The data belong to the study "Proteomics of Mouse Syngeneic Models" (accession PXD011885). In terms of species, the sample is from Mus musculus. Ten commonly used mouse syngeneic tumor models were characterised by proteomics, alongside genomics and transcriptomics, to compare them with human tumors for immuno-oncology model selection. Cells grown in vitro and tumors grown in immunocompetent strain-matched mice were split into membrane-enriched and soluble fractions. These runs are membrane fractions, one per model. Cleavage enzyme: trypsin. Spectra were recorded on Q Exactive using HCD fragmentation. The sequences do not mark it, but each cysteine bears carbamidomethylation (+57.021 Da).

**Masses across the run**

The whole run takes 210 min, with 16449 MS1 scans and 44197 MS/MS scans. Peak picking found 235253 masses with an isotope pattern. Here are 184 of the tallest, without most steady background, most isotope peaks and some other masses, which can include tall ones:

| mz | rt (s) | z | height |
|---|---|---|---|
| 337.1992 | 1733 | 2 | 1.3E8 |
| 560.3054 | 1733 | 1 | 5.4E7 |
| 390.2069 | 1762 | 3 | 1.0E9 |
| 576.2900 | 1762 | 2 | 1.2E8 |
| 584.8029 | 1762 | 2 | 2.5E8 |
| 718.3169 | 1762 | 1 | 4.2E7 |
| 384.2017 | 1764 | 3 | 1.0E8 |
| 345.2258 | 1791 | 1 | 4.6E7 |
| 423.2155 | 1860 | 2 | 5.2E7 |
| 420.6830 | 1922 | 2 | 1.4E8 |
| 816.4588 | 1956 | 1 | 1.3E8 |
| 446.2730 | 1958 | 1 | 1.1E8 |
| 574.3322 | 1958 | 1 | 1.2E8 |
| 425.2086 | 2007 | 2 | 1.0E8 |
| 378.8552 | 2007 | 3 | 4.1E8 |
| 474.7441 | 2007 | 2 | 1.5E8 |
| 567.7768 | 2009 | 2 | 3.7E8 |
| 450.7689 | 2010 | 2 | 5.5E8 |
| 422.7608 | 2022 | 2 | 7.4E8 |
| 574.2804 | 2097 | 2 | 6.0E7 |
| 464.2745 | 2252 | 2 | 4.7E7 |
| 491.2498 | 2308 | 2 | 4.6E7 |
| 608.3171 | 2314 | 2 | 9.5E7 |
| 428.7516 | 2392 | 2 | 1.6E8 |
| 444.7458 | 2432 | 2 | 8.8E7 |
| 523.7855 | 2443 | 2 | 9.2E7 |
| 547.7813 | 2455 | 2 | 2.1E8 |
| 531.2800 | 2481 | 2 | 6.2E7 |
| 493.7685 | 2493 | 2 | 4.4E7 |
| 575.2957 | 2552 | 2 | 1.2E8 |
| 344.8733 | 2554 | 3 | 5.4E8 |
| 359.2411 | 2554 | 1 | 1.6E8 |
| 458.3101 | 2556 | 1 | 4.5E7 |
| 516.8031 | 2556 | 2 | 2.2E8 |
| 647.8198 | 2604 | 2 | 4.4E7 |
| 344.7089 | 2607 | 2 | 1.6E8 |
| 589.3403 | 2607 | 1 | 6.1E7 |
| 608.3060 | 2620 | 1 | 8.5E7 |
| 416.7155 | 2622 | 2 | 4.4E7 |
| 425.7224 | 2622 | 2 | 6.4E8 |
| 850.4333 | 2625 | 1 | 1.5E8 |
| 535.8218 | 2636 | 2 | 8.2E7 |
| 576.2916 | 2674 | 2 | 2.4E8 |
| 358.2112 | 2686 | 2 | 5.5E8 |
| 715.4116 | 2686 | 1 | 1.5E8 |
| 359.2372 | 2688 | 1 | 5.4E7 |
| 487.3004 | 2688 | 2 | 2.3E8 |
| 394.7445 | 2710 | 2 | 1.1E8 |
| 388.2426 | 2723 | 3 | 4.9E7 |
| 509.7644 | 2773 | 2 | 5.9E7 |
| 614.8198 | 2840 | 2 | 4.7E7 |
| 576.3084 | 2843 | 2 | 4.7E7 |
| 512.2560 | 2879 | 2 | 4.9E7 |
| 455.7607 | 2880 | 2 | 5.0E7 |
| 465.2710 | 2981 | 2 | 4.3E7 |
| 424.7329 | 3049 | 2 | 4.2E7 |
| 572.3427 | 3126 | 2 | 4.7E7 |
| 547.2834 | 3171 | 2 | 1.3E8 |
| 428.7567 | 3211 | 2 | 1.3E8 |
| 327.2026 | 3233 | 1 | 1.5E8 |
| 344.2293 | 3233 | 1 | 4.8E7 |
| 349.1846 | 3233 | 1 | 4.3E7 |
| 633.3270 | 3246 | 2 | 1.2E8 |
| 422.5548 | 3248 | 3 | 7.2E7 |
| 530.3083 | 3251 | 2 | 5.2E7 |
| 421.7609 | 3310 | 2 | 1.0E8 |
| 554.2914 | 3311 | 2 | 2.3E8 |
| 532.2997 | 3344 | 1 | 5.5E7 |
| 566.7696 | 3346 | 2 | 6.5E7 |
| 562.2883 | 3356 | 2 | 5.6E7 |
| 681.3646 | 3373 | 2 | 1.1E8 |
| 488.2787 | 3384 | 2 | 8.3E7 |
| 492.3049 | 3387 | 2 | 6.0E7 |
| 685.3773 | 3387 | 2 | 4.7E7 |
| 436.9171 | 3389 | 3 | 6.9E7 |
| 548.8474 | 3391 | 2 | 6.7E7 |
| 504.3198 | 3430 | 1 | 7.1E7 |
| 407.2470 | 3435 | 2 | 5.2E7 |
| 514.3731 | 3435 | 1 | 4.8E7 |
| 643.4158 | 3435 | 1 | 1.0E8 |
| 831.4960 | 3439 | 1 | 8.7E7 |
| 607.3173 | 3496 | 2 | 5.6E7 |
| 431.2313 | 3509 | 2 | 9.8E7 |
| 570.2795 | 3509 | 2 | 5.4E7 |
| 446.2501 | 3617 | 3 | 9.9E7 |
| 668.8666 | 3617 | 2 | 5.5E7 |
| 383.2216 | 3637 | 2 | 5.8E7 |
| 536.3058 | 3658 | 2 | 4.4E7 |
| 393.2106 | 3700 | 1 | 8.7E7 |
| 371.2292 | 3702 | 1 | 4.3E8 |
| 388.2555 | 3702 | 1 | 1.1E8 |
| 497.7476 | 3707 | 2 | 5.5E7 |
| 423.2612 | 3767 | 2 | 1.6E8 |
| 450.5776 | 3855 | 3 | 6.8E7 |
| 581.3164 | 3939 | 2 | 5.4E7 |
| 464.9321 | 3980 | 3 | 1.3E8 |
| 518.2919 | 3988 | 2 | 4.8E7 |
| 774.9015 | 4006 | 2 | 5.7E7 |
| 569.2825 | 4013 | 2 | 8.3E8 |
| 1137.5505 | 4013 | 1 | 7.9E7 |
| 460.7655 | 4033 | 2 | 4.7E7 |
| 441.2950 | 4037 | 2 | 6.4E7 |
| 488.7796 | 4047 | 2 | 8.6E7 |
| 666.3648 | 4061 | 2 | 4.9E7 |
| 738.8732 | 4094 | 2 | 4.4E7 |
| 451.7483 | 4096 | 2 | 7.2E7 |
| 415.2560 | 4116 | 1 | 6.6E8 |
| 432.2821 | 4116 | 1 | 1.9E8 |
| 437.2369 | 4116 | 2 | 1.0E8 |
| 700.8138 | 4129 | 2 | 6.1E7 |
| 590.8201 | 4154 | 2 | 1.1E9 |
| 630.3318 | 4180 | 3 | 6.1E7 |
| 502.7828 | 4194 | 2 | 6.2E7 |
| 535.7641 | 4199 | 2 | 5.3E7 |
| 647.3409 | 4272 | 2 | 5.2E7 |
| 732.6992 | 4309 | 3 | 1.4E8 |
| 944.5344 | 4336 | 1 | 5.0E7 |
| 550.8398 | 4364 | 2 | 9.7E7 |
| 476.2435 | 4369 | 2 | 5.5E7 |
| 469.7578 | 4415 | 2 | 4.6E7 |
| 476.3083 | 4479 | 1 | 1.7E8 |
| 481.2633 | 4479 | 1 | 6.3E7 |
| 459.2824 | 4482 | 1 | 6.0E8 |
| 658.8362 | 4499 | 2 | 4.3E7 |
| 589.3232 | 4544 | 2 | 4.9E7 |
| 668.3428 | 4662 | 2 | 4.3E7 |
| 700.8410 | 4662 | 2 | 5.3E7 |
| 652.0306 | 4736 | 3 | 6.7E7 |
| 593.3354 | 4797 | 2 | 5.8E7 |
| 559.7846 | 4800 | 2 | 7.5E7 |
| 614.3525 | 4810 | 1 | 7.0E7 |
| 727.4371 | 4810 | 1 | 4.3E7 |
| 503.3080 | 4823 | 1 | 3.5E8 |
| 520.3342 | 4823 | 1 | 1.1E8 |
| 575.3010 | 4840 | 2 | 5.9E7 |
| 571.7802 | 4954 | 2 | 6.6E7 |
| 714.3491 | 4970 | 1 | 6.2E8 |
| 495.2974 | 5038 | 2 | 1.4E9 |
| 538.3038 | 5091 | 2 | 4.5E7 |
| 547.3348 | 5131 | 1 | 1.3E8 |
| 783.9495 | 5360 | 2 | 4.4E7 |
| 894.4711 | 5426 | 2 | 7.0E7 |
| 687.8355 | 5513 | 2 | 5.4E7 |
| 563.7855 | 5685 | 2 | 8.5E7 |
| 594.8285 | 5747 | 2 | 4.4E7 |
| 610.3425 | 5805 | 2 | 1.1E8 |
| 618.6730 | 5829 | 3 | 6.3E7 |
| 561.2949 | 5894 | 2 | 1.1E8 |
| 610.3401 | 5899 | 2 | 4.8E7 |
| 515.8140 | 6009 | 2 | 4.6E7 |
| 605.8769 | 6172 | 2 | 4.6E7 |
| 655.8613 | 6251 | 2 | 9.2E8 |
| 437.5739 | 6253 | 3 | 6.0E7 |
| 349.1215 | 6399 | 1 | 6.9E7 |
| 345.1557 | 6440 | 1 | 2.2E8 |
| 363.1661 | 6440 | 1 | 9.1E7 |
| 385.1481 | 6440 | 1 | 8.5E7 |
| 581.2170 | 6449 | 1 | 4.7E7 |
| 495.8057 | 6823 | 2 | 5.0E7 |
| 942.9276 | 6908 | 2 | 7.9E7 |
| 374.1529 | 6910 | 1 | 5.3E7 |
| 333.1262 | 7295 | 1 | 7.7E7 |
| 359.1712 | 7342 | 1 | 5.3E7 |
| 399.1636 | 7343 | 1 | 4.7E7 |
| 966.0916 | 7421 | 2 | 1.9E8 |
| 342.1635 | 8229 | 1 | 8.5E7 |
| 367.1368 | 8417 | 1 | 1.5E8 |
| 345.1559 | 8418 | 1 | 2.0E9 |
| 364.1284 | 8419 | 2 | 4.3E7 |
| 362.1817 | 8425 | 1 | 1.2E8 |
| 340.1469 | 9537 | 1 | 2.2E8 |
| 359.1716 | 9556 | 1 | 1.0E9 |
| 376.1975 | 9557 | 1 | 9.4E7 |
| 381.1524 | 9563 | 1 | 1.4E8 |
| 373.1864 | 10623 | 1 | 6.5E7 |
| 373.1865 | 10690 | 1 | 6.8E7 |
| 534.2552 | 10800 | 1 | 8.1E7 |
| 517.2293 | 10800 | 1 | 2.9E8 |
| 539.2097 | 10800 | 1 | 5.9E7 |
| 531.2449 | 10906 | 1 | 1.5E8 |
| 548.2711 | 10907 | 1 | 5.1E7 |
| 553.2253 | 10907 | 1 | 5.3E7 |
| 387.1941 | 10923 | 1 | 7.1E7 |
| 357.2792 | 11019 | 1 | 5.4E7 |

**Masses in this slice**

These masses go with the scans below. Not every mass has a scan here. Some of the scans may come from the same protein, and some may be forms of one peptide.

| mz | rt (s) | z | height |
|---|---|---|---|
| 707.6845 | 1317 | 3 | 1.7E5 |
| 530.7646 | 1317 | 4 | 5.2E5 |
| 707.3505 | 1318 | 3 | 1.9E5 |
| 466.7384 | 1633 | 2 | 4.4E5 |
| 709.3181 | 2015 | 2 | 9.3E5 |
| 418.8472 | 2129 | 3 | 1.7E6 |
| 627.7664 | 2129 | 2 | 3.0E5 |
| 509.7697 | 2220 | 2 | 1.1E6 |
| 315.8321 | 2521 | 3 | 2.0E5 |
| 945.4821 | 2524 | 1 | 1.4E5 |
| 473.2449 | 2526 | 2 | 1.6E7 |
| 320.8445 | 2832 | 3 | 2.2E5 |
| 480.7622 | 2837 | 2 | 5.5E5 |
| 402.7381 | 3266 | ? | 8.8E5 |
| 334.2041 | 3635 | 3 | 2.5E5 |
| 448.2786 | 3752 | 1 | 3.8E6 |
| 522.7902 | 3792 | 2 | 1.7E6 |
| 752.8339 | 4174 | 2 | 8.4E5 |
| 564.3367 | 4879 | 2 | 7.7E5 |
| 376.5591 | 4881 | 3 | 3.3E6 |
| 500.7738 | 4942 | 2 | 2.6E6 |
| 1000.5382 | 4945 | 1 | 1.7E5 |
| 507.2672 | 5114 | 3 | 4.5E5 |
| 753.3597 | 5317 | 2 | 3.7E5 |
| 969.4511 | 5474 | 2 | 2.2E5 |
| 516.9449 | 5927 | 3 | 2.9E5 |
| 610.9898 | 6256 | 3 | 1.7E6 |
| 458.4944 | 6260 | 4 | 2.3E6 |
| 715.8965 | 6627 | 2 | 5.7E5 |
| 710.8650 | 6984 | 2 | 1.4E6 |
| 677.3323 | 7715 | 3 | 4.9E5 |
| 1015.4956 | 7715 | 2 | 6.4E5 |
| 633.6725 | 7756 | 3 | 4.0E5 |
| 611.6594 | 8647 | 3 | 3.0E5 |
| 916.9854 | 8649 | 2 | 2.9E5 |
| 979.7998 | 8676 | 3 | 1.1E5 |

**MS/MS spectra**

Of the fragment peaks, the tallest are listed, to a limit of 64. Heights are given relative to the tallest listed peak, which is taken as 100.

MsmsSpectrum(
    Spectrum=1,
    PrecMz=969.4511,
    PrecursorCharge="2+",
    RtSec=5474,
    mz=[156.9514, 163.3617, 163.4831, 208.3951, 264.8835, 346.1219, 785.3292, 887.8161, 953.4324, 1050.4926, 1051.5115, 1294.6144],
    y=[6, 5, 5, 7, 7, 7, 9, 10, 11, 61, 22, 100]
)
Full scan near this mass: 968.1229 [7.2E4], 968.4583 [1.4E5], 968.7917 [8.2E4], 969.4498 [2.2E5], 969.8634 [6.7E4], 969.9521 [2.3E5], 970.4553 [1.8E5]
Best candidate: ANTEDLPFPPASSSDSFR (60%)
From: Phosphatidylserine decarboxylase proenzyme, mitochondrial (Pisd, Q8BSF4), if the peptide is right
Peak annotations:
| m/z | ion |
|---|---|
| 1294.6144 | y12+ |
| 1050.4926 | y10+ |
| 953.4324 | y9+ |
| 785.3292 | y7+ |
| 346.1219 | int. TED |

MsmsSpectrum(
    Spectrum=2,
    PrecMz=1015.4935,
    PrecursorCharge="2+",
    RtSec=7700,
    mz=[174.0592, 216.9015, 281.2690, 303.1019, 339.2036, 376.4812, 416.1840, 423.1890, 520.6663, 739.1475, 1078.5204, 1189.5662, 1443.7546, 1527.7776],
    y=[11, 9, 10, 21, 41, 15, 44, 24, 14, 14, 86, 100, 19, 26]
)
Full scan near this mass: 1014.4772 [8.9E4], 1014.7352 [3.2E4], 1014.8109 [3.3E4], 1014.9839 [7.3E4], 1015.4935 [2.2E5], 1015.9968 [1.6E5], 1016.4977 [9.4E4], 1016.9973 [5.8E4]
Best candidate: (ac)-MELSPLQPVNENMLMNK (90%)
From: DNA topoisomerase 2-alpha (Top2a, Q01320)
Peak annotations:
| m/z | ion |
|---|---|
| 1189.5662 | y10+ |
| 416.1840 | b3+ |
| 339.2036 | int. PLQ |
| 1527.7776 | y13+ |
| 303.1019 | b2+ |
| 174.0592 | b1+ |

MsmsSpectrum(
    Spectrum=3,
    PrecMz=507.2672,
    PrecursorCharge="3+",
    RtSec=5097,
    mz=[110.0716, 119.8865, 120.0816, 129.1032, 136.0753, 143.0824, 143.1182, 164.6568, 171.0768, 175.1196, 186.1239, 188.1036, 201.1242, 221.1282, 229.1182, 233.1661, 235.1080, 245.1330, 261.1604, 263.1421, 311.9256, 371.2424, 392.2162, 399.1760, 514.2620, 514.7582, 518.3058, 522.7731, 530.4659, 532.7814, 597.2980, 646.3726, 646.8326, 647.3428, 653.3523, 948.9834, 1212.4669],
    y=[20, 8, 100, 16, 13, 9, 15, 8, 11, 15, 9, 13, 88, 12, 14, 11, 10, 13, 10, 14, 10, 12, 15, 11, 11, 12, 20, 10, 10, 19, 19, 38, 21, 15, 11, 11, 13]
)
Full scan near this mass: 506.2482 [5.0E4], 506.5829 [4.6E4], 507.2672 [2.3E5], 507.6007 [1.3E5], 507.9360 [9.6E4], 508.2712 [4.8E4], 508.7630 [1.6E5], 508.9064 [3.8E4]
Best candidate: NTFLFNHQFPVR (99%)
From: Zinc finger protein 57 (Zfp57, Q8C6P8)
Peak annotations:
| m/z | ion |
|---|---|
| 120.0816 | immonium F |
| 646.3726 | y5+ |
| 518.3058 | y4+ |
| 110.0716 | immonium H |
| 175.1196 | y1+ |
| 392.2162 | y6++ |
| 188.1036 | a2+ |
| 371.2424 | y3+ |
| 399.1760 | int. FNH |
| 514.2620 | y8-NH3++ |
| 522.7731 | y8++ |
| 186.1239 | y3++ |

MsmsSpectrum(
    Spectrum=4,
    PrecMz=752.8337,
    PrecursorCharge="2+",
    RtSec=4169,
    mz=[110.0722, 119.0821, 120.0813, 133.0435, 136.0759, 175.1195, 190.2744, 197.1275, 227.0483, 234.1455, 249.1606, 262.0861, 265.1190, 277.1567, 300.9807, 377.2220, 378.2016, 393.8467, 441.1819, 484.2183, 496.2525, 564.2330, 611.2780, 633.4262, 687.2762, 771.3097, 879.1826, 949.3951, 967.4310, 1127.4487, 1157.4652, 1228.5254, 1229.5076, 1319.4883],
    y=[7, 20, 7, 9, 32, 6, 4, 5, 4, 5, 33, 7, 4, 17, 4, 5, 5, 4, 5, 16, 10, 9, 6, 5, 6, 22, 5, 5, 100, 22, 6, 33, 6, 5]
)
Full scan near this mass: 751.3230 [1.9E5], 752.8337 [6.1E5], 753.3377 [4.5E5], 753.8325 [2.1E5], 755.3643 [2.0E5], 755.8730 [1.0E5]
Best candidate: IYTCPVCDSSFR (99%)
From: Zinc finger protein 57 (Zfp57, Q8C6P8)
Peak annotations:
| m/z | ion |
|---|---|
| 967.4310 | y8+ |
| 1228.5254 | y10+ |
| 249.1606 | a2+ |
| 136.0759 | immonium Y |
| 771.3097 | y6+ |
| 1127.4487 | y9+ |
| 277.1567 | b2+ |
| 484.2183 | y8++ |
| 496.2525 | y4+ |
| 564.2330 | y9++ |
| 133.0435 | immonium C(cam) |
| 262.0861 | int. TC |
| 120.0813 | immonium F |
| 611.2780 | y5+ |
| 687.2762 | y11-H2O++ |
| 175.1195 | y1+ |
| 378.2016 | b3+ |
| 197.1275 | int. PV |
| 265.1190 | int. YT |

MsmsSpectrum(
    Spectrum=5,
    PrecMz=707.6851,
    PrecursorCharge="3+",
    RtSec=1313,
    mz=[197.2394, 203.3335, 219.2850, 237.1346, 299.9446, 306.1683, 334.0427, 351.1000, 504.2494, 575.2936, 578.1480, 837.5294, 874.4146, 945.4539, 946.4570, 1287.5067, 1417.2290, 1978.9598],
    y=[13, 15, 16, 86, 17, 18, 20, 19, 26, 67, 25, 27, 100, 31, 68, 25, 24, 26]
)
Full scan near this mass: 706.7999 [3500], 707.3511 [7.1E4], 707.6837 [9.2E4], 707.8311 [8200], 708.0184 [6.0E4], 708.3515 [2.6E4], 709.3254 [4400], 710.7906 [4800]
Best candidate: VHQNKPAASNQAGNQASNQR at M+1 (80%) / VHQN(deam)KPAASNQAGNQASNQR (5%)
The 1 Da shift has two readings: isotope or deamidation.
From: Zinc finger protein 57 (Zfp57, Q8C6P8)
Peak annotations, assuming the first:
| m/z | ion |
|---|---|
| 874.4146 | y8+ |
| 237.1346 | b2+ |
| 946.4570 | y9+ M+1 |
| 575.2936 | y5+ |
| 945.4539 | y9+ |
| 504.2494 | y4+ |

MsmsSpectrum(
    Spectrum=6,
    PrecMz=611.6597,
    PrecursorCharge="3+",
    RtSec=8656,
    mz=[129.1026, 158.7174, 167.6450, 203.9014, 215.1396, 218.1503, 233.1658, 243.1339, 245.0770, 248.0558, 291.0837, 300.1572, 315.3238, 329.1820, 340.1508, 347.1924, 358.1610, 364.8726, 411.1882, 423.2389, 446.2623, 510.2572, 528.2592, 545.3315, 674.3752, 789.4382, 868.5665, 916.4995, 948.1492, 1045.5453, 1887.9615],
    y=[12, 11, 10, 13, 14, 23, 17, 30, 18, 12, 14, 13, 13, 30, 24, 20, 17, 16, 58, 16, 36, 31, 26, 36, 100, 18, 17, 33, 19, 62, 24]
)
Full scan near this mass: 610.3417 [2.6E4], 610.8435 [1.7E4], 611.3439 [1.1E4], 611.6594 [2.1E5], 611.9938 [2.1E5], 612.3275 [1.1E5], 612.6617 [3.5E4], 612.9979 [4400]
Best candidate: EDLAVFIEELEVVEAK (99%)
From: DNA topoisomerase 2-alpha (Top2a, Q01320)
Peak annotations:
| m/z | ion |
|---|---|
| 674.3752 | y6+ |
| 1045.5453 | y9+ |
| 411.1882 | b4-H2O+ |
| 545.3315 | y5+ |
| 446.2623 | y4+ |
| 916.4995 | y8+ |
| 510.2572 | b5-H2O+ |
| 243.1339 | int. IE |
| 329.1820 | y3-H2O+ |
| 340.1508 | b3-H2O+ |
| 218.1503 | y2+ |
| 347.1924 | y3+ |
| 245.0770 | b2+ |
| 358.1610 | b3+ |
| 215.1396 | int. IE-CO |
| 300.1572 | int. DLA |
| 129.1026 | y1-H2O+ |

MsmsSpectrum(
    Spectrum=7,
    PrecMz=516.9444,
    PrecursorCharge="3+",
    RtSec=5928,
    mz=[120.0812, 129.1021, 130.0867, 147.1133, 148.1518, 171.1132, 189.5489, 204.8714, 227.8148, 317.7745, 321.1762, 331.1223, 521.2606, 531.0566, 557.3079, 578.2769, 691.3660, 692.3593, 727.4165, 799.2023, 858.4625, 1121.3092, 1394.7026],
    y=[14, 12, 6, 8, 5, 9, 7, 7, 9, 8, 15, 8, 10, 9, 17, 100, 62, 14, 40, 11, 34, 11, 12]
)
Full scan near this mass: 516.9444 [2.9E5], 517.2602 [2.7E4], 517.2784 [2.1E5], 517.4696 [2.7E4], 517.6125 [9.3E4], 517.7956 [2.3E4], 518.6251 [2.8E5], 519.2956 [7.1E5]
Best candidate: KEWLLGMLGAESSK (99%)
From: DNA topoisomerase 2-alpha (Top2a, Q01320)
Peak annotations:
| m/z | ion |
|---|---|
| 578.2769 | y6+ |
| 691.3660 | y7+ |
| 727.4165 | b6+ |
| 858.4625 | b7+ |
| 557.3079 | b4+ |
| 321.1762 | y3+ |
| 129.1021 | y1-H2O+ |
| 521.2606 | y5+ |
| 171.1132 | int. LG |
| 147.1133 | y1+ |
| 130.0867 | y1-NH3+ |

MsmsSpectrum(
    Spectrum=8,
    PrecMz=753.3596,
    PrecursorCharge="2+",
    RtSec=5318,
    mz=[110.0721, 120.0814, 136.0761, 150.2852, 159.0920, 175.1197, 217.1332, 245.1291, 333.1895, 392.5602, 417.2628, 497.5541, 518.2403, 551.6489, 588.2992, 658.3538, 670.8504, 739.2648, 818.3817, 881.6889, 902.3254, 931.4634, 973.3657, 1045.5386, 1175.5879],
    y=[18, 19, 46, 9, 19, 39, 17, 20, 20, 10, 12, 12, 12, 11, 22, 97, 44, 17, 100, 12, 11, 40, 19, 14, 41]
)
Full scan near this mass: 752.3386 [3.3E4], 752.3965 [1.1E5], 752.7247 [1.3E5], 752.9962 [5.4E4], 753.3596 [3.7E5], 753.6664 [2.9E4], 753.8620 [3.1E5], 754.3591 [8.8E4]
Best candidate: ENSPFLCPLDASR (99%)
From: Solute carrier family 12 member 4 (Slc12a4, Q9JIS8)
Peak annotations:
| m/z | ion |
|---|---|
| 818.3817 | y7+ |
| 658.3538 | y6+ |
| 1175.5879 | y10+ |
| 931.4634 | y8+ |
| 175.1197 | y1+ |
| 588.2992 | y10++ |
| 333.1895 | y3+ |
| 245.1291 | int. PF |
| 120.0814 | immonium F |
| 217.1332 | int. PF-CO |

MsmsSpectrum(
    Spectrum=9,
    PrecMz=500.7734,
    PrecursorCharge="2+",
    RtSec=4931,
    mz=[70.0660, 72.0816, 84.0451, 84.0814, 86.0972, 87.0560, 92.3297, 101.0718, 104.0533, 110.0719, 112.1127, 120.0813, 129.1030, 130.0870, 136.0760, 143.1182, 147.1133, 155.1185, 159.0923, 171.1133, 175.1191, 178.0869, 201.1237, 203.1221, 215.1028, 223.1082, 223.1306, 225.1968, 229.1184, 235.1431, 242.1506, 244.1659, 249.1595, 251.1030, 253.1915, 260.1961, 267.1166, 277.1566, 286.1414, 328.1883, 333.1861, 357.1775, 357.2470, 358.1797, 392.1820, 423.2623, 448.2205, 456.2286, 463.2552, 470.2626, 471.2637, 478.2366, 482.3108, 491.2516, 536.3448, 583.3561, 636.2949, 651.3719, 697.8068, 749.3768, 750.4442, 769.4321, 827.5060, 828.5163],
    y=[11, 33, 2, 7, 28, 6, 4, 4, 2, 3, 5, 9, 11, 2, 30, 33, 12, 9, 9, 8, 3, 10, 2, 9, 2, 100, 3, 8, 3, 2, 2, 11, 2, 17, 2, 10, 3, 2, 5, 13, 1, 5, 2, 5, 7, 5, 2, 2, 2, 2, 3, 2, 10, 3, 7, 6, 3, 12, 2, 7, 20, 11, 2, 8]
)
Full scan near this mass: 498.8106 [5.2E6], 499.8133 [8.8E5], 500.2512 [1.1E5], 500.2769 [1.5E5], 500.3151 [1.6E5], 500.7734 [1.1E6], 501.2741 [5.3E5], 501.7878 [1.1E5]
Best candidate: SYVDLYLK (99%)
From: DNA topoisomerase 2-alpha (Top2a, Q01320)
Peak annotations:
| m/z | ion |
|---|---|
| 223.1082 | a2+ |
| 72.0816 | immonium V |
| 136.0760 | immonium Y |
| 86.0972 | immonium L/I |
| 750.4442 | y6+ |
| 251.1030 | b2+ |
| 328.1883 | int. VDL |
| 147.1133 | y1+ |
| 651.3719 | y5+ |
| 129.1030 | y1-H2O+ |
| 260.1961 | y2+ |
| 84.0814 | immonium K-NH3 |
| 536.3448 | y4+ |
| 392.1820 | int. DLY |
| 423.2623 | y3+ |
| 229.1184 | int. DL |
| 491.2516 | int. YVDL |
| 130.0870 | y1-NH3+ |
| 277.1566 | int. LY |
| 249.1595 | int. LY-CO |
| 215.1028 | int. VD |
| 201.1237 | int. DL-CO |

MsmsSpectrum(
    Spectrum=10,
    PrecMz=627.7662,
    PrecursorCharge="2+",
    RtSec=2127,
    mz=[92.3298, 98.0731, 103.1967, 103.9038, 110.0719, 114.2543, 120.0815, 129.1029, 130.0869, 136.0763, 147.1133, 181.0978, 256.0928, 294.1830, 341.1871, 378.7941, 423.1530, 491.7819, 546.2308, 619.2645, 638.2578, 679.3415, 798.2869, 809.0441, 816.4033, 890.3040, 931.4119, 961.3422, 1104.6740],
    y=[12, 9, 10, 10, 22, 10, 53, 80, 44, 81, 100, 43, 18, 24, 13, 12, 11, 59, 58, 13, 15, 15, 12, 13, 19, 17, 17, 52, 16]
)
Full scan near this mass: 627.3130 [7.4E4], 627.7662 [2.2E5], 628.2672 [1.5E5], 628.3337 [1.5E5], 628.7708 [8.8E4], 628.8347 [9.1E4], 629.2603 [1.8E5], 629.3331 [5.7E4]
Best candidate: YCDHENAAFK (99%)
From: Torsin-1A-interacting protein 1 (Tor1aip1, Q921T2) (or a close relative)
Peak annotations:
| m/z | ion |
|---|---|
| 147.1133 | y1+ |
| 136.0763 | immonium Y |
| 129.1029 | y1-H2O+ |
| 546.2308 | y9++ |
| 120.0815 | immonium F |
| 961.3422 | b8+ |
| 130.0869 | y1-NH3+ |
| 294.1830 | y2+ |
| 110.0719 | immonium H |
| 816.4033 | y7+ |
| 890.3040 | b7+ |
| 931.4119 | y8+ |
| 679.3415 | y6+ |

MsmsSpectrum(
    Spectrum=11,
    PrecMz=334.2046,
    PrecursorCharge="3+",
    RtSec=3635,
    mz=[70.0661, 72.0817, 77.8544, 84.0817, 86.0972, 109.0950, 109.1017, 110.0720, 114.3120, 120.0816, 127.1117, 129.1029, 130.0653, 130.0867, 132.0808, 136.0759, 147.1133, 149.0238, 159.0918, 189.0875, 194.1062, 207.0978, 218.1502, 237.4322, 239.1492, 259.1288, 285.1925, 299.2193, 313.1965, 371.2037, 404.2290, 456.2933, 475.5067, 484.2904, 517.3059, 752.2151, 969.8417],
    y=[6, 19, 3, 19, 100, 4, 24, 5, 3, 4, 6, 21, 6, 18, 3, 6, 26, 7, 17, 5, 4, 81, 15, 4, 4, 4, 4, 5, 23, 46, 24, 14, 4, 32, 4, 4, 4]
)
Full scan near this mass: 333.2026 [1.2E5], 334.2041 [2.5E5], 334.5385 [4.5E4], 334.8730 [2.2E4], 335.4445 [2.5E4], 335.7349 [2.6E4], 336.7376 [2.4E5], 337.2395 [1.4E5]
Best candidate: VRDLLWAK (99%)
From: Torsin-1A-interacting protein 2 (Tor1aip2, Q8BYU6)
Peak annotations:
| m/z | ion |
|---|---|
| 86.0972 | immonium L/I |
| 371.2037 | b3+ |
| 484.2904 | b4+ |
| 147.1133 | y1+ |
| 404.2290 | y3+ |
| 129.1029 | y1-H2O+ |
| 84.0817 | immonium K-NH3 |
| 72.0817 | immonium V |
| 130.0867 | y1-NH3+ |
| 159.0918 | immonium W |
| 218.1502 | y2+ |
| 456.2933 | a4+ |
| 194.1062 | y3-NH3++ |
| 239.1492 | b2-NH3+ |

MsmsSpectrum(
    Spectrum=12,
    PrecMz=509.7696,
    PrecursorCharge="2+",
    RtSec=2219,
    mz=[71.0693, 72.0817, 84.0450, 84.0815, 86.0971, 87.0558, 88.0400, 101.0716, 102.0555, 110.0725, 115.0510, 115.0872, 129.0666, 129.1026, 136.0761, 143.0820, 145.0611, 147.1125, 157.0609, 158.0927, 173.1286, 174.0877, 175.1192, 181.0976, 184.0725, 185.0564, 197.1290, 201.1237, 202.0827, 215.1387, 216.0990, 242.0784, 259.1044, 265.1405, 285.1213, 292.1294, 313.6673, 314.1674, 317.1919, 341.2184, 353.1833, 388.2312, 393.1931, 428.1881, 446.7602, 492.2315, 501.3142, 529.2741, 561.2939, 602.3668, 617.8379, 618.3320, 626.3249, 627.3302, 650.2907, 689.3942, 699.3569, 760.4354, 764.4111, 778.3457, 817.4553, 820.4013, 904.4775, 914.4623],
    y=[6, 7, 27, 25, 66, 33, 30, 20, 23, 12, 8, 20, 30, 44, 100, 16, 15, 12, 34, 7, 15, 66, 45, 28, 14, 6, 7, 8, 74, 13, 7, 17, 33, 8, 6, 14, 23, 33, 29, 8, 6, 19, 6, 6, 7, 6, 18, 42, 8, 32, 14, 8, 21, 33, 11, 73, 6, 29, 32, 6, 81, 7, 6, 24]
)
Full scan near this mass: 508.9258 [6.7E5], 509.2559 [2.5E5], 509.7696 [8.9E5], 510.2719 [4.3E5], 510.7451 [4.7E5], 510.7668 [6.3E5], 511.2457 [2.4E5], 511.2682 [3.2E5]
Best candidate: NSGASTLNVR (99%)
From: Zinc finger protein 57 (Zfp57, Q8C6P8)
Peak annotations:
| m/z | ion |
|---|---|
| 817.4553 | y8+ |
| 202.0827 | b2+ |
| 689.3942 | y6+ |
| 86.0971 | immonium L/I |
| 174.0877 | a2+ |
| 175.1192 | y1+ |
| 87.0558 | a1+ |
| 259.1044 | b3+ |
| 602.3668 | y5+ |
| 129.0666 | int. GA |
| 760.4354 | y7+ |
| 101.0716 | int. GA-CO |
| 388.2312 | y3+ |
| 501.3142 | y4+ |
| 242.0784 | b3-NH3+ |
| 145.0611 | int. SG |
| 184.0725 | b2-H2O+ |
| 215.1387 | int. TL |
| 72.0817 | immonium V |
| 158.0927 | y1-NH3+ |
| 216.0990 | int. SGA |
| 197.1290 | int. TL-H2O |
| 185.0564 | b2-NH3+ |
| 904.4775 | y9+ |

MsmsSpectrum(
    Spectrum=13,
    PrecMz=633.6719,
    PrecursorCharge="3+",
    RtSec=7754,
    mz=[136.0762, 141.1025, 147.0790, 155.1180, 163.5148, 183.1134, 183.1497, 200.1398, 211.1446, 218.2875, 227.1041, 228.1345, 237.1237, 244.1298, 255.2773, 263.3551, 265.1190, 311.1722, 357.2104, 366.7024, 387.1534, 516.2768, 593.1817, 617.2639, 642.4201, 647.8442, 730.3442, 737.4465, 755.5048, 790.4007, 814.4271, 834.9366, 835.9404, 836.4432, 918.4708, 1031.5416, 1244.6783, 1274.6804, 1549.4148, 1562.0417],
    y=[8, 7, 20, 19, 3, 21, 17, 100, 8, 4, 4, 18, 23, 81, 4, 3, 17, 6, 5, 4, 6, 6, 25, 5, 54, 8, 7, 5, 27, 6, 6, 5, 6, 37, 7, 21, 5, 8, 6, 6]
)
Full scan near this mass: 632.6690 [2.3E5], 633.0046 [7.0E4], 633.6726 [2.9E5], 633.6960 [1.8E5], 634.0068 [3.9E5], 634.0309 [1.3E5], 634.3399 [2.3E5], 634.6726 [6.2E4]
Best candidate: LNEANLNVELMKHFAR (60%)
From: N-terminal kinase-like protein (Scyl1, Q9EQC5), if the peptide is right
Peak annotations:
| m/z | ion |
|---|---|
| 200.1398 | a2+ |
| 836.4432 | y14++ |
| 1031.5416 | y8+ |
| 228.1345 | b2+ |
| 516.2768 | y8++ |
| 1244.6783 | y10+ |
Likely interfering peptide: VMQEEIFGPILPIVSVK, charge 3, m/z 633.70; its peaks: b5+ 617.2639, y6+ 642.4201, b6+ 730.3442, y7+ 755.5048

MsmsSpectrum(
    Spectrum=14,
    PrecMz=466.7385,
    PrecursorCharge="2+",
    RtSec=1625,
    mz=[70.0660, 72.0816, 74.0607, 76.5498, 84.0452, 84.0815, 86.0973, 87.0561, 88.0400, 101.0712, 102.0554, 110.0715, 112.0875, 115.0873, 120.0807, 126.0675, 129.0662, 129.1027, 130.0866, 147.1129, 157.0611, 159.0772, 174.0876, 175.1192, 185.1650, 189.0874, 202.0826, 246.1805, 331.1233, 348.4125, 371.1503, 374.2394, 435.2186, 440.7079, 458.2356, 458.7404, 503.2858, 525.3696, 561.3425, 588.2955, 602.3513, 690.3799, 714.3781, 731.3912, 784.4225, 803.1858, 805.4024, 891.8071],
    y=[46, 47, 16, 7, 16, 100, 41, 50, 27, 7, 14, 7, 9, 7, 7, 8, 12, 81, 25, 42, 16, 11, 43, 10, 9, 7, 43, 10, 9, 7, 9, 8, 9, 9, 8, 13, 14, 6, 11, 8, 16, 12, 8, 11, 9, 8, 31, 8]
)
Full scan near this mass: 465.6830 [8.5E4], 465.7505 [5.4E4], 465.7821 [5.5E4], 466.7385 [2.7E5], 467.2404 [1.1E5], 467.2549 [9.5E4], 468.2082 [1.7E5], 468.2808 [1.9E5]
Best candidate: NSEVEQVK (99%)
From: Phosphatidylserine decarboxylase proenzyme, mitochondrial (Pisd, Q8BSF4)
Peak annotations:
| m/z | ion |
|---|---|
| 84.0815 | immonium K-NH3 |
| 129.1027 | y1-H2O+ |
| 87.0561 | a1+ |
| 72.0816 | immonium V |
| 202.0826 | b2+ |
| 174.0876 | a2+ |
| 147.1129 | y1+ |
| 130.0866 | y1-NH3+ |
| 84.0452 | immonium E-H2O |
| 602.3513 | y5+ |
| 102.0554 | immonium E |
| 503.2858 | y4+ |
| 731.3912 | y6+ |
| 246.1805 | y2+ |
| 331.1233 | b3+ |
| 714.3781 | y6-NH3+ |
| 374.2394 | y3+ |
| 101.0712 | immonium Q |

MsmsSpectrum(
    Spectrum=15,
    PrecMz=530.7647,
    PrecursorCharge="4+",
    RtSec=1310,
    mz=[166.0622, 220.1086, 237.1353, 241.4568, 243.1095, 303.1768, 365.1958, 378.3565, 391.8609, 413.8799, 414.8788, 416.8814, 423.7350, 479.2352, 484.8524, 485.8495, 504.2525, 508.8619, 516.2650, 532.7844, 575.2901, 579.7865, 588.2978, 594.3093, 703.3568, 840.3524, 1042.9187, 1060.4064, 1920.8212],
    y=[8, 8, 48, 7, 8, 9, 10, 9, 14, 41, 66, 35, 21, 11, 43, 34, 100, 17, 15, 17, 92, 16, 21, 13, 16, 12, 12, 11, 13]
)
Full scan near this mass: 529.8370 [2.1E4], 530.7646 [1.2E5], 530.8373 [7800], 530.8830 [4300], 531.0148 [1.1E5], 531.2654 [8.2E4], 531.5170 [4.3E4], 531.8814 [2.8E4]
Best candidate: VHQNKPAASNQAGNQASNQR (90%)
From: Zinc finger protein 57 (Zfp57, Q8C6P8)
Peak annotations:
| m/z | ion |
|---|---|
| 504.2525 | y4+ |
| 575.2901 | y5+ |
| 237.1353 | b2+ |
| 588.2978 | b11++ |
| 423.7350 | b8++ |
| 703.3568 | y6+ |
| 579.7865 | b11-NH3++ |
| 479.2352 | b4+ |
| 365.1958 | b3+ |
| 303.1768 | y2+ |
| 243.1095 | int. QN |

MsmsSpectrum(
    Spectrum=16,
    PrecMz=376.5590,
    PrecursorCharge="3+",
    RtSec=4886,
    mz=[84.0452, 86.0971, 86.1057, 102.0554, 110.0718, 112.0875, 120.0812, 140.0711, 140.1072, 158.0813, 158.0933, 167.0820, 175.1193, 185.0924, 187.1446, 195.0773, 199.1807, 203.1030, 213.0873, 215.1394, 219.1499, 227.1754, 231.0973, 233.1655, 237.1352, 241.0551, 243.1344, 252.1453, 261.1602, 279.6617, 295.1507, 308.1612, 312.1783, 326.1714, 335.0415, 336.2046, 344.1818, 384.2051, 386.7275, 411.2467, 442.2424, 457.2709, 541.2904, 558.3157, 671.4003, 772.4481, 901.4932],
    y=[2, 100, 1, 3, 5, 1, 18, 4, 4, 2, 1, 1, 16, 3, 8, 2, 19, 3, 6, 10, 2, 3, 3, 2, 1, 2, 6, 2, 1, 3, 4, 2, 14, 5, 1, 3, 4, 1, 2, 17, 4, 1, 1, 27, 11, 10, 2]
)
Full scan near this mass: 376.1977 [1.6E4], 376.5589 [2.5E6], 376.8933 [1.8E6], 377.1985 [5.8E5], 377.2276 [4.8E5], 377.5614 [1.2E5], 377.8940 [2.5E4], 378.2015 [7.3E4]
Best candidate: LLETLFVHR (99%)
From: Very-long-chain enoyl-CoA reductase (Tecr, Q9CY27)
Peak annotations:
| m/z | ion |
|---|---|
| 86.0971 | immonium L/I |
| 558.3157 | y4+ |
| 199.1807 | a2+ |
| 120.0812 | immonium F |
| 411.2467 | y3+ |
| 175.1193 | y1+ |
| 312.1783 | y2+ |
| 671.4003 | y5+ |
| 215.1394 | int. TL |
| 772.4481 | y6+ |
| 187.1446 | int. TL-CO |
| 213.0873 | int. ET-H2O |
| 243.1344 | int. LE |
| 326.1714 | int. LET-H2O |
| 110.0718 | immonium H |
| 295.1507 | y2-NH3+ |
| 442.2424 | y7-H2O++ |
| 344.1818 | int. LET |
| 227.1754 | b2+ |
| 231.0973 | int. ET |
| 279.6617 | y4++ |
| 102.0554 | immonium E |
| 203.1030 | int. ET-CO |
| 336.2046 | y5++ |
| 84.0452 | immonium E-H2O |
| 901.4932 | y7+ |
| 233.1655 | int. LF-CO |
| 386.7275 | y6++ |
| 541.2904 | y4-NH3+ |
| 112.0875 | immonium R-NH3 |
| 237.1352 | int. VH |
| 158.0933 | y1-NH3+ |
| 457.2709 | b4+ |
| 384.2051 | int. FVH |
| 261.1602 | int. LF |

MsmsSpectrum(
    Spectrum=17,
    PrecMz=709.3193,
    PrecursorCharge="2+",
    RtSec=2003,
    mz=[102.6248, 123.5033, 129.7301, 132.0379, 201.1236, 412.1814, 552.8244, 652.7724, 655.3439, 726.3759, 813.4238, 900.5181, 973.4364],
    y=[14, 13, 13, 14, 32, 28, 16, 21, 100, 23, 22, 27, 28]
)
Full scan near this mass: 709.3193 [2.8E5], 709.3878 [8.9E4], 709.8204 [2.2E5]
Best candidate: VESECSAPGEQPK (90%)
From: Anion exchange protein (Slc4a7, I1VGT4)
Peak annotations:
| m/z | ion |
|---|---|
| 655.3439 | y6+ |
| 201.1236 | a2+ |
| 412.1814 | int. PGEQ |
| 973.4364 | y9+ |
| 726.3759 | y7+ |
| 813.4238 | y8+ |

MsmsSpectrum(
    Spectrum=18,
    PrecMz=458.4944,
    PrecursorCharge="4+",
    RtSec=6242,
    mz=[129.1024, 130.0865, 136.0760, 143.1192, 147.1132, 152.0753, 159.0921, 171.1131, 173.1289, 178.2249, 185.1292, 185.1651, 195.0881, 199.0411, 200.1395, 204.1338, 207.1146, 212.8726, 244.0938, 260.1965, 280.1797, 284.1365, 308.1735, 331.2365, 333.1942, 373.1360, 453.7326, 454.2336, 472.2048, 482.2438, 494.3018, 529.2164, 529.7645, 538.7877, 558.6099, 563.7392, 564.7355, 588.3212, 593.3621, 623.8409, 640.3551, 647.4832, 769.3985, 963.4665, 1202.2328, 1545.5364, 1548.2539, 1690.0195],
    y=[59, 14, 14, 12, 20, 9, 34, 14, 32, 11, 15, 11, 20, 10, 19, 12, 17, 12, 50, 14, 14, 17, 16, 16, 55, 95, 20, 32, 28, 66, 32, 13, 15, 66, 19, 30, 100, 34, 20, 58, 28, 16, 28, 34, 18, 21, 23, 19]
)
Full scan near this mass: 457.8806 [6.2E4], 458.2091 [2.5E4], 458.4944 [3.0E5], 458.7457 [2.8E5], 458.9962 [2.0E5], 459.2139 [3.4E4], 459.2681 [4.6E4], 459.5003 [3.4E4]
Best candidate: NEEVLAVLGHELGHWK (99%)
From: CAAX prenyl protease 1 homolog (Zmpste24, Q80W54)
Peak annotations:
| m/z | ion |
|---|---|
| 373.1360 | b3+ |
| 538.7877 | y9++ |
| 482.2438 | y8++ |
| 129.1024 | y1-H2O+ |
| 623.8409 | y11++ |
| 333.1942 | y2+ |
| 244.0938 | b2+ |
| 588.3212 | y10++ |
| 159.0921 | immonium W |
| 454.2336 | precursor-NH3++++ |
| 472.2048 | b4+ |
| 640.3551 | y5+ |
| 769.3985 | y6+ |
| 453.7326 | y7++ |
| 147.1132 | y1+ |
| 195.0881 | int. GH |
| 308.1735 | int. LGH |
| 185.1292 | int. LA |
| 130.0865 | y1-NH3+ |
| 171.1131 | int. AV |
| 143.1192 | int. AV-CO |

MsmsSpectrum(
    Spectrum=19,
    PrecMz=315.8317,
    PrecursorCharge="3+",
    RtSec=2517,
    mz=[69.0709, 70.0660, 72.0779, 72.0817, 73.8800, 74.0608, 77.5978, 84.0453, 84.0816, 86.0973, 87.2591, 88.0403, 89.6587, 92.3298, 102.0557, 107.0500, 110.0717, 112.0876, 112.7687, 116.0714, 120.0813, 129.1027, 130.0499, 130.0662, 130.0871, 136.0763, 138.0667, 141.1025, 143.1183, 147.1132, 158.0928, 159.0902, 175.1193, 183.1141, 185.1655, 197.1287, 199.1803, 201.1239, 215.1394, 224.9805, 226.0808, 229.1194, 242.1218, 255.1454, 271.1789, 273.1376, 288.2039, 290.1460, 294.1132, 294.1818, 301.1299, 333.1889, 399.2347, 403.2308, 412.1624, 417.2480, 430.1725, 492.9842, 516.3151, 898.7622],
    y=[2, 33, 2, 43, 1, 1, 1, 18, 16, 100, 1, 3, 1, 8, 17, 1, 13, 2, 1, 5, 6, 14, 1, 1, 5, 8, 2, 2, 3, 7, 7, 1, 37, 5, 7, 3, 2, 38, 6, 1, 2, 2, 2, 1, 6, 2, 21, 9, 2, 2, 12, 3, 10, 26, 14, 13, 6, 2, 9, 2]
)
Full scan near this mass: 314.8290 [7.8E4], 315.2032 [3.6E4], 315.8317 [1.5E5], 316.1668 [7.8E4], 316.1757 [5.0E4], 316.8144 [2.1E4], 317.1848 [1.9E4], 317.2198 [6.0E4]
Best candidate: HYEVEIR (98%)
From: Very-long-chain enoyl-CoA reductase (Tecr, Q9CY27)
Peak annotations:
| m/z | ion |
|---|---|
| 86.0973 | immonium L/I |
| 72.0817 | immonium V |
| 201.1239 | int. EV-CO |
| 175.1193 | y1+ |
| 288.2039 | y2+ |
| 84.0453 | immonium E-H2O |
| 102.0557 | immonium E |
| 412.1624 | b3-H2O+ |
| 417.2480 | y3+ |
| 110.0717 | immonium H |
| 301.1299 | b2+ |
| 399.2347 | y3-H2O+ |
| 516.3151 | y4+ |
| 136.0763 | immonium Y |
| 158.0928 | y1-NH3+ |
| 430.1725 | b3+ |
| 271.1789 | y2-NH3+ |
| 229.1194 | int. EV |
| 273.1376 | a2+ |
| 112.0876 | immonium R-NH3 |

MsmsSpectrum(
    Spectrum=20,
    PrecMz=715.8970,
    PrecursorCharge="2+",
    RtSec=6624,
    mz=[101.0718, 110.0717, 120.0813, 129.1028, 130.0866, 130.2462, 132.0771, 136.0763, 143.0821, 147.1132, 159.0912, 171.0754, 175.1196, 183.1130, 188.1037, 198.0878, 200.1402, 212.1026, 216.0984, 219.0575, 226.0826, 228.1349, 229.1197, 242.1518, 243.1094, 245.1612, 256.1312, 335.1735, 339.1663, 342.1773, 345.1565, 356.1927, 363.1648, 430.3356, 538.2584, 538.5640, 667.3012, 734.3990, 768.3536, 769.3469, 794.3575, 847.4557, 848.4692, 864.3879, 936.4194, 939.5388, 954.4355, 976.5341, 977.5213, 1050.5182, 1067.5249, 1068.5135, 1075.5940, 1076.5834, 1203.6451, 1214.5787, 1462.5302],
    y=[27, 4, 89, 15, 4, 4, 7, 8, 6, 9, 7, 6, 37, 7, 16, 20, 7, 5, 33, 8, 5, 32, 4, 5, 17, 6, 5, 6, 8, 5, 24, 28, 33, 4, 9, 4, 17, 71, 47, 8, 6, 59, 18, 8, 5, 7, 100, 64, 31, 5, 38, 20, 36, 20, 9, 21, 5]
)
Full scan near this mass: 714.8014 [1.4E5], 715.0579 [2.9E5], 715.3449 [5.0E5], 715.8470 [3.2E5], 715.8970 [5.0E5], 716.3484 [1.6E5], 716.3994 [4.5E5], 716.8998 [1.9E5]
Best candidate: LNQVELPYWLR (99%)
From: Phosphatidylserine decarboxylase proenzyme, mitochondrial (Pisd, Q8BSF4)
Peak annotations:
| m/z | ion |
|---|---|
| 734.3990 | y5+ |
| 976.5341 | y7+ |
| 175.1196 | y1+ |
| 1075.5940 | y8+ |
| 228.1349 | b2+ |
| 356.1927 | b3+ |
| 101.0718 | immonium Q |
| 1203.6451 | y9+ |
| 136.0763 | immonium Y |
| 339.1663 | b3-NH3+ |
| 200.1402 | a2+ |
| 159.0912 | immonium W |
| 342.1773 | int. NQV |

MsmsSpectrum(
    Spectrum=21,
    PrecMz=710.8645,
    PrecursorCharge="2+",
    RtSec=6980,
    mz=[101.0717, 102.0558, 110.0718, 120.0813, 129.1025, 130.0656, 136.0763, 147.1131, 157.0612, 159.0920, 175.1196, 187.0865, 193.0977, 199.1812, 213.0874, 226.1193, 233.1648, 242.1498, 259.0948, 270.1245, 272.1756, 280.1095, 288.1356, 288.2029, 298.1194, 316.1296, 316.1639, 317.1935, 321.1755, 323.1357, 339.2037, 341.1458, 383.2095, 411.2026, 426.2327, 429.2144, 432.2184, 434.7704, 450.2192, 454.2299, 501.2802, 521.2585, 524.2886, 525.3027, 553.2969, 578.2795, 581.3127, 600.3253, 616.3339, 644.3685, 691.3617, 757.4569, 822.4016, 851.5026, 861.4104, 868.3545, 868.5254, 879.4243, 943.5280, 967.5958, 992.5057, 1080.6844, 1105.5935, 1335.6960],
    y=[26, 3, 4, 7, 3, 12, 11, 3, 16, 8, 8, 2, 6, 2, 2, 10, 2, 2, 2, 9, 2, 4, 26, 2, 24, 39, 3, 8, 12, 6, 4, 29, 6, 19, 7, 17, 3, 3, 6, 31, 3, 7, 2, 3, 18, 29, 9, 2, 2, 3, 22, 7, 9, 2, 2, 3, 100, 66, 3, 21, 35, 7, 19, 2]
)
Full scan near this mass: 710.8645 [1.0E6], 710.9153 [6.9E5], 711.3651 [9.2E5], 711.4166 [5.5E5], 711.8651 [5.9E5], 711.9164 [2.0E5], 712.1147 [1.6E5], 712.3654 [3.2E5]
Relative to scan 7, this peptide measures about 128.10 Da lighter. Shared peaks include scan 7's y1+, y3+, y5+, y6+ and y7+. Moved by the same mass: scan 7's b4+ to 429.2144 (b3+ here).
Best candidate: EWLLGMLGAESSK (99%)
From: DNA topoisomerase 2-alpha (Top2a, Q01320)
Peak annotations:
| m/z | ion |
|---|---|
| 879.4243 | y9+ |
| 316.1296 | b2+ |
| 992.5057 | y10+ |
| 578.2795 | y6+ |
| 288.1356 | a2+ |
| 298.1194 | b2-H2O+ |
| 691.3617 | y7+ |
| 411.2026 | b3-H2O+ |
| 1105.5935 | y11+ |
| 553.2969 | y11++ |
| 429.2144 | b3+ |
| 321.1755 | y3+ |
| 581.3127 | b5-H2O+ |
| 822.4016 | y8+ |
| 159.0920 | immonium W |
| 521.2585 | y5+ |
| 450.2192 | y4+ |
| 147.1131 | y1+ |
| 102.0558 | a1+ |
| 129.1025 | y1-H2O+ |
| 524.2886 | b4-H2O+ |
| 242.1498 | int. LGA |
| 861.4104 | y9-H2O+ |
Likely interfering peptide: DPQLVPILIDAAR, charge 2, m/z 710.91; its peaks: y1+ 175.1196, b2+ 213.0874, y3+ 317.1935, b3+ 341.1458, y4+ 432.2184, b4+ 454.2299, y8+ 868.5254, y9+ 967.5958, y10+ 1080.6844

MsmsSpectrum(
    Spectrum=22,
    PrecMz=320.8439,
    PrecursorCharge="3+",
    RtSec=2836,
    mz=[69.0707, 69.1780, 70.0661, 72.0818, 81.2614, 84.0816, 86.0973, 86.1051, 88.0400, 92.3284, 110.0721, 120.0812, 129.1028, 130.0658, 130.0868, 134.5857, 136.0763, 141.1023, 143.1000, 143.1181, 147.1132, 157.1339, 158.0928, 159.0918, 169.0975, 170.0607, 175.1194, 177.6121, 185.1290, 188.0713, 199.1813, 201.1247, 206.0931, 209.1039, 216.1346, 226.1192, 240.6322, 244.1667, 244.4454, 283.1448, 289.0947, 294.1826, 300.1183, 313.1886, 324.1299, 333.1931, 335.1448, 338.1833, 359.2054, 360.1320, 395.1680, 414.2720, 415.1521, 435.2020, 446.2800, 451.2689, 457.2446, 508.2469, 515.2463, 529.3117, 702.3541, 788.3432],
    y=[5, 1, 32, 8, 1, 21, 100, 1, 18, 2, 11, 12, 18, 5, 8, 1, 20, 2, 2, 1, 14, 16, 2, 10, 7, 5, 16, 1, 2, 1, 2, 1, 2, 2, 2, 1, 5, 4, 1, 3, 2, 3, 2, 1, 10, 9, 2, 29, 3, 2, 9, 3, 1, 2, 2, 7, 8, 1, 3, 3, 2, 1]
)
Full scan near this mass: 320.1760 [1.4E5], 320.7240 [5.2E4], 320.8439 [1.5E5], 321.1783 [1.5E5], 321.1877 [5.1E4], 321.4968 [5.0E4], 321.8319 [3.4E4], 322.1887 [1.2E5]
Best candidate: KSPSDLWK (95%)
From: DNA topoisomerase 2-alpha (Top2a, Q01320) (or a close relative)
Peak annotations:
| m/z | ion |
|---|---|
| 86.0973 | immonium L/I |
| 70.0661 | immonium P |
| 84.0816 | immonium K-NH3 |
| 88.0400 | immonium D |
| 129.1028 | y1-H2O+ |
| 147.1132 | y1+ |
| 159.0918 | immonium W |
| 333.1931 | y2+ |
| 130.0868 | y1-NH3+ |
| 515.2463 | b5+ |
| 446.2800 | y3+ |
| 216.1346 | b2+ |
| 300.1183 | int. PSD |
| 313.1886 | b3+ |

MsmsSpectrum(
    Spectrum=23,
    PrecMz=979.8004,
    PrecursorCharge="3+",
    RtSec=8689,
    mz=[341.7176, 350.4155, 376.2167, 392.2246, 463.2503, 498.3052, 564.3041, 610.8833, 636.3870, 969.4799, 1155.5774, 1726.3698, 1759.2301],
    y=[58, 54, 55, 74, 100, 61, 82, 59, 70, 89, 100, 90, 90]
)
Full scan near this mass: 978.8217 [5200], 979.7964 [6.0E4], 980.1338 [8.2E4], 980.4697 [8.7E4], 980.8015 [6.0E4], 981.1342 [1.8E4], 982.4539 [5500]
Best candidate: TPVSYEDVAVSFTQEEWEYLTSTQK (60%)
From: Zinc finger protein 57 (Zfp57, Q8C6P8), if the peptide is right
Peak annotations:
| m/z | ion |
|---|---|
| 463.2503 | y4+ |
| 1155.5774 | y9+ |
| 969.4799 | y8+ |
| 564.3041 | y5+ |
| 376.2167 | y3+ |

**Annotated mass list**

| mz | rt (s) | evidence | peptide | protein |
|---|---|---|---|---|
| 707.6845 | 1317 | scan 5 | VHQNKPAASNQAGNQASNQR at M+1 (uncertain) | Zfp57 |
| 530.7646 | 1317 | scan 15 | VHQNKPAASNQAGNQASNQR | Zfp57 |
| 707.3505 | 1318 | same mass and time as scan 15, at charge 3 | VHQNKPAASNQAGNQASNQR | Zfp57 |
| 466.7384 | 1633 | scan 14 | NSEVEQVK | Pisd |
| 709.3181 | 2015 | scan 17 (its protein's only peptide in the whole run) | VESECSAPGEQPK | Slc4a7 (rests on one peptide) |
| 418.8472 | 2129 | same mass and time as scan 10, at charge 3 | YCDHENAAFK | Tor1aip1 (or a close relative) |
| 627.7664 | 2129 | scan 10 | YCDHENAAFK | Tor1aip1 (or a close relative) |
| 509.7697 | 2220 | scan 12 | NSGASTLNVR | Zfp57 |
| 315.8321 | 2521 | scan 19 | HYEVEIR | Tecr |
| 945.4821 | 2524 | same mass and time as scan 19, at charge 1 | HYEVEIR | Tecr |
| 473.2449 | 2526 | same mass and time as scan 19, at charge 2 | HYEVEIR | Tecr |
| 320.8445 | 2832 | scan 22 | KSPSDLWK | Top2a (or a close relative) |
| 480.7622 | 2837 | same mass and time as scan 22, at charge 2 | KSPSDLWK | Top2a (or a close relative) |
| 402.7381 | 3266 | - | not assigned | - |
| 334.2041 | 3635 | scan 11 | VRDLLWAK | Tor1aip2 |
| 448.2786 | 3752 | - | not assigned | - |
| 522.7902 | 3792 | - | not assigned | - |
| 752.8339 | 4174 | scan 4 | IYTCPVCDSSFR | Zfp57 |
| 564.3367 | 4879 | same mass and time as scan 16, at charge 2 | LLETLFVHR | Tecr |
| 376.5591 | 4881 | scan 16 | LLETLFVHR | Tecr |
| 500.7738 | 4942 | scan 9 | SYVDLYLK | Top2a |
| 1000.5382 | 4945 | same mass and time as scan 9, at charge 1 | SYVDLYLK | Top2a |
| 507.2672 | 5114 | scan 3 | NTFLFNHQFPVR | Zfp57 |
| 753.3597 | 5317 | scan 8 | ENSPFLCPLDASR | Slc12a4 |
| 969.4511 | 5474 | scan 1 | ANTEDLPFPPASSSDSFR (uncertain) | Pisd, if the peptide is right |
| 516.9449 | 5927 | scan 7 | KEWLLGMLGAESSK | Top2a |
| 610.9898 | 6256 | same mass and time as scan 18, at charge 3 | NEEVLAVLGHELGHWK | Zmpste24 |
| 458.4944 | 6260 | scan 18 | NEEVLAVLGHELGHWK | Zmpste24 |
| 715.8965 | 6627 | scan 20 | LNQVELPYWLR | Pisd |
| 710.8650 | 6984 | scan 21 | EWLLGMLGAESSK | Top2a |
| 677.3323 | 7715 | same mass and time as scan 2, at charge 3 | (ac)-MELSPLQPVNENMLMNK | Top2a |
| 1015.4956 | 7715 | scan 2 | (ac)-MELSPLQPVNENMLMNK | Top2a |
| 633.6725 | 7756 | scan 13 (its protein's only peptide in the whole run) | LNEANLNVELMKHFAR (uncertain) | Scyl1, if the peptide is right (rests on one peptide) |
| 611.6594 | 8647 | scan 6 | EDLAVFIEELEVVEAK | Top2a |
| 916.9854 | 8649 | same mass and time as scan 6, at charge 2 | EDLAVFIEELEVVEAK | Top2a |
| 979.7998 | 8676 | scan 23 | TPVSYEDVAVSFTQEEWEYLTSTQK (uncertain) | Zfp57, if the peptide is right |

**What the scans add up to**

- Scans 2, 6, 7, 9, 21 and 22: 6 peptides of DNA topoisomerase 2-alpha (Top2a, Q01320). These scans cover residues 1-17, 268-275, 1033-1046 and 1158-1181 of its 1528 residues. 1 of the peptides could also come from a close relative.
- Scans 3, 4, 5, 12 and 15: 4 peptides of Zinc finger protein 57 (Zfp57, Q8C6P8). These scans cover residues 102-113, 189-208, 242-251 and 312-323 of its 421 residues. Scan 23 may belong here too.
- Scans 14 and 20: 2 peptides of Phosphatidylserine decarboxylase proenzyme, mitochondrial (Pisd, Q8BSF4). These scans cover residues 123-133 and 199-206 of its 406 residues. Scan 1 may belong here too.
- Scans 16 and 19: 2 peptides of Very-long-chain enoyl-CoA reductase (Tecr, Q9CY27). These scans cover residues 3-9 and 142-150 of its 308 residues.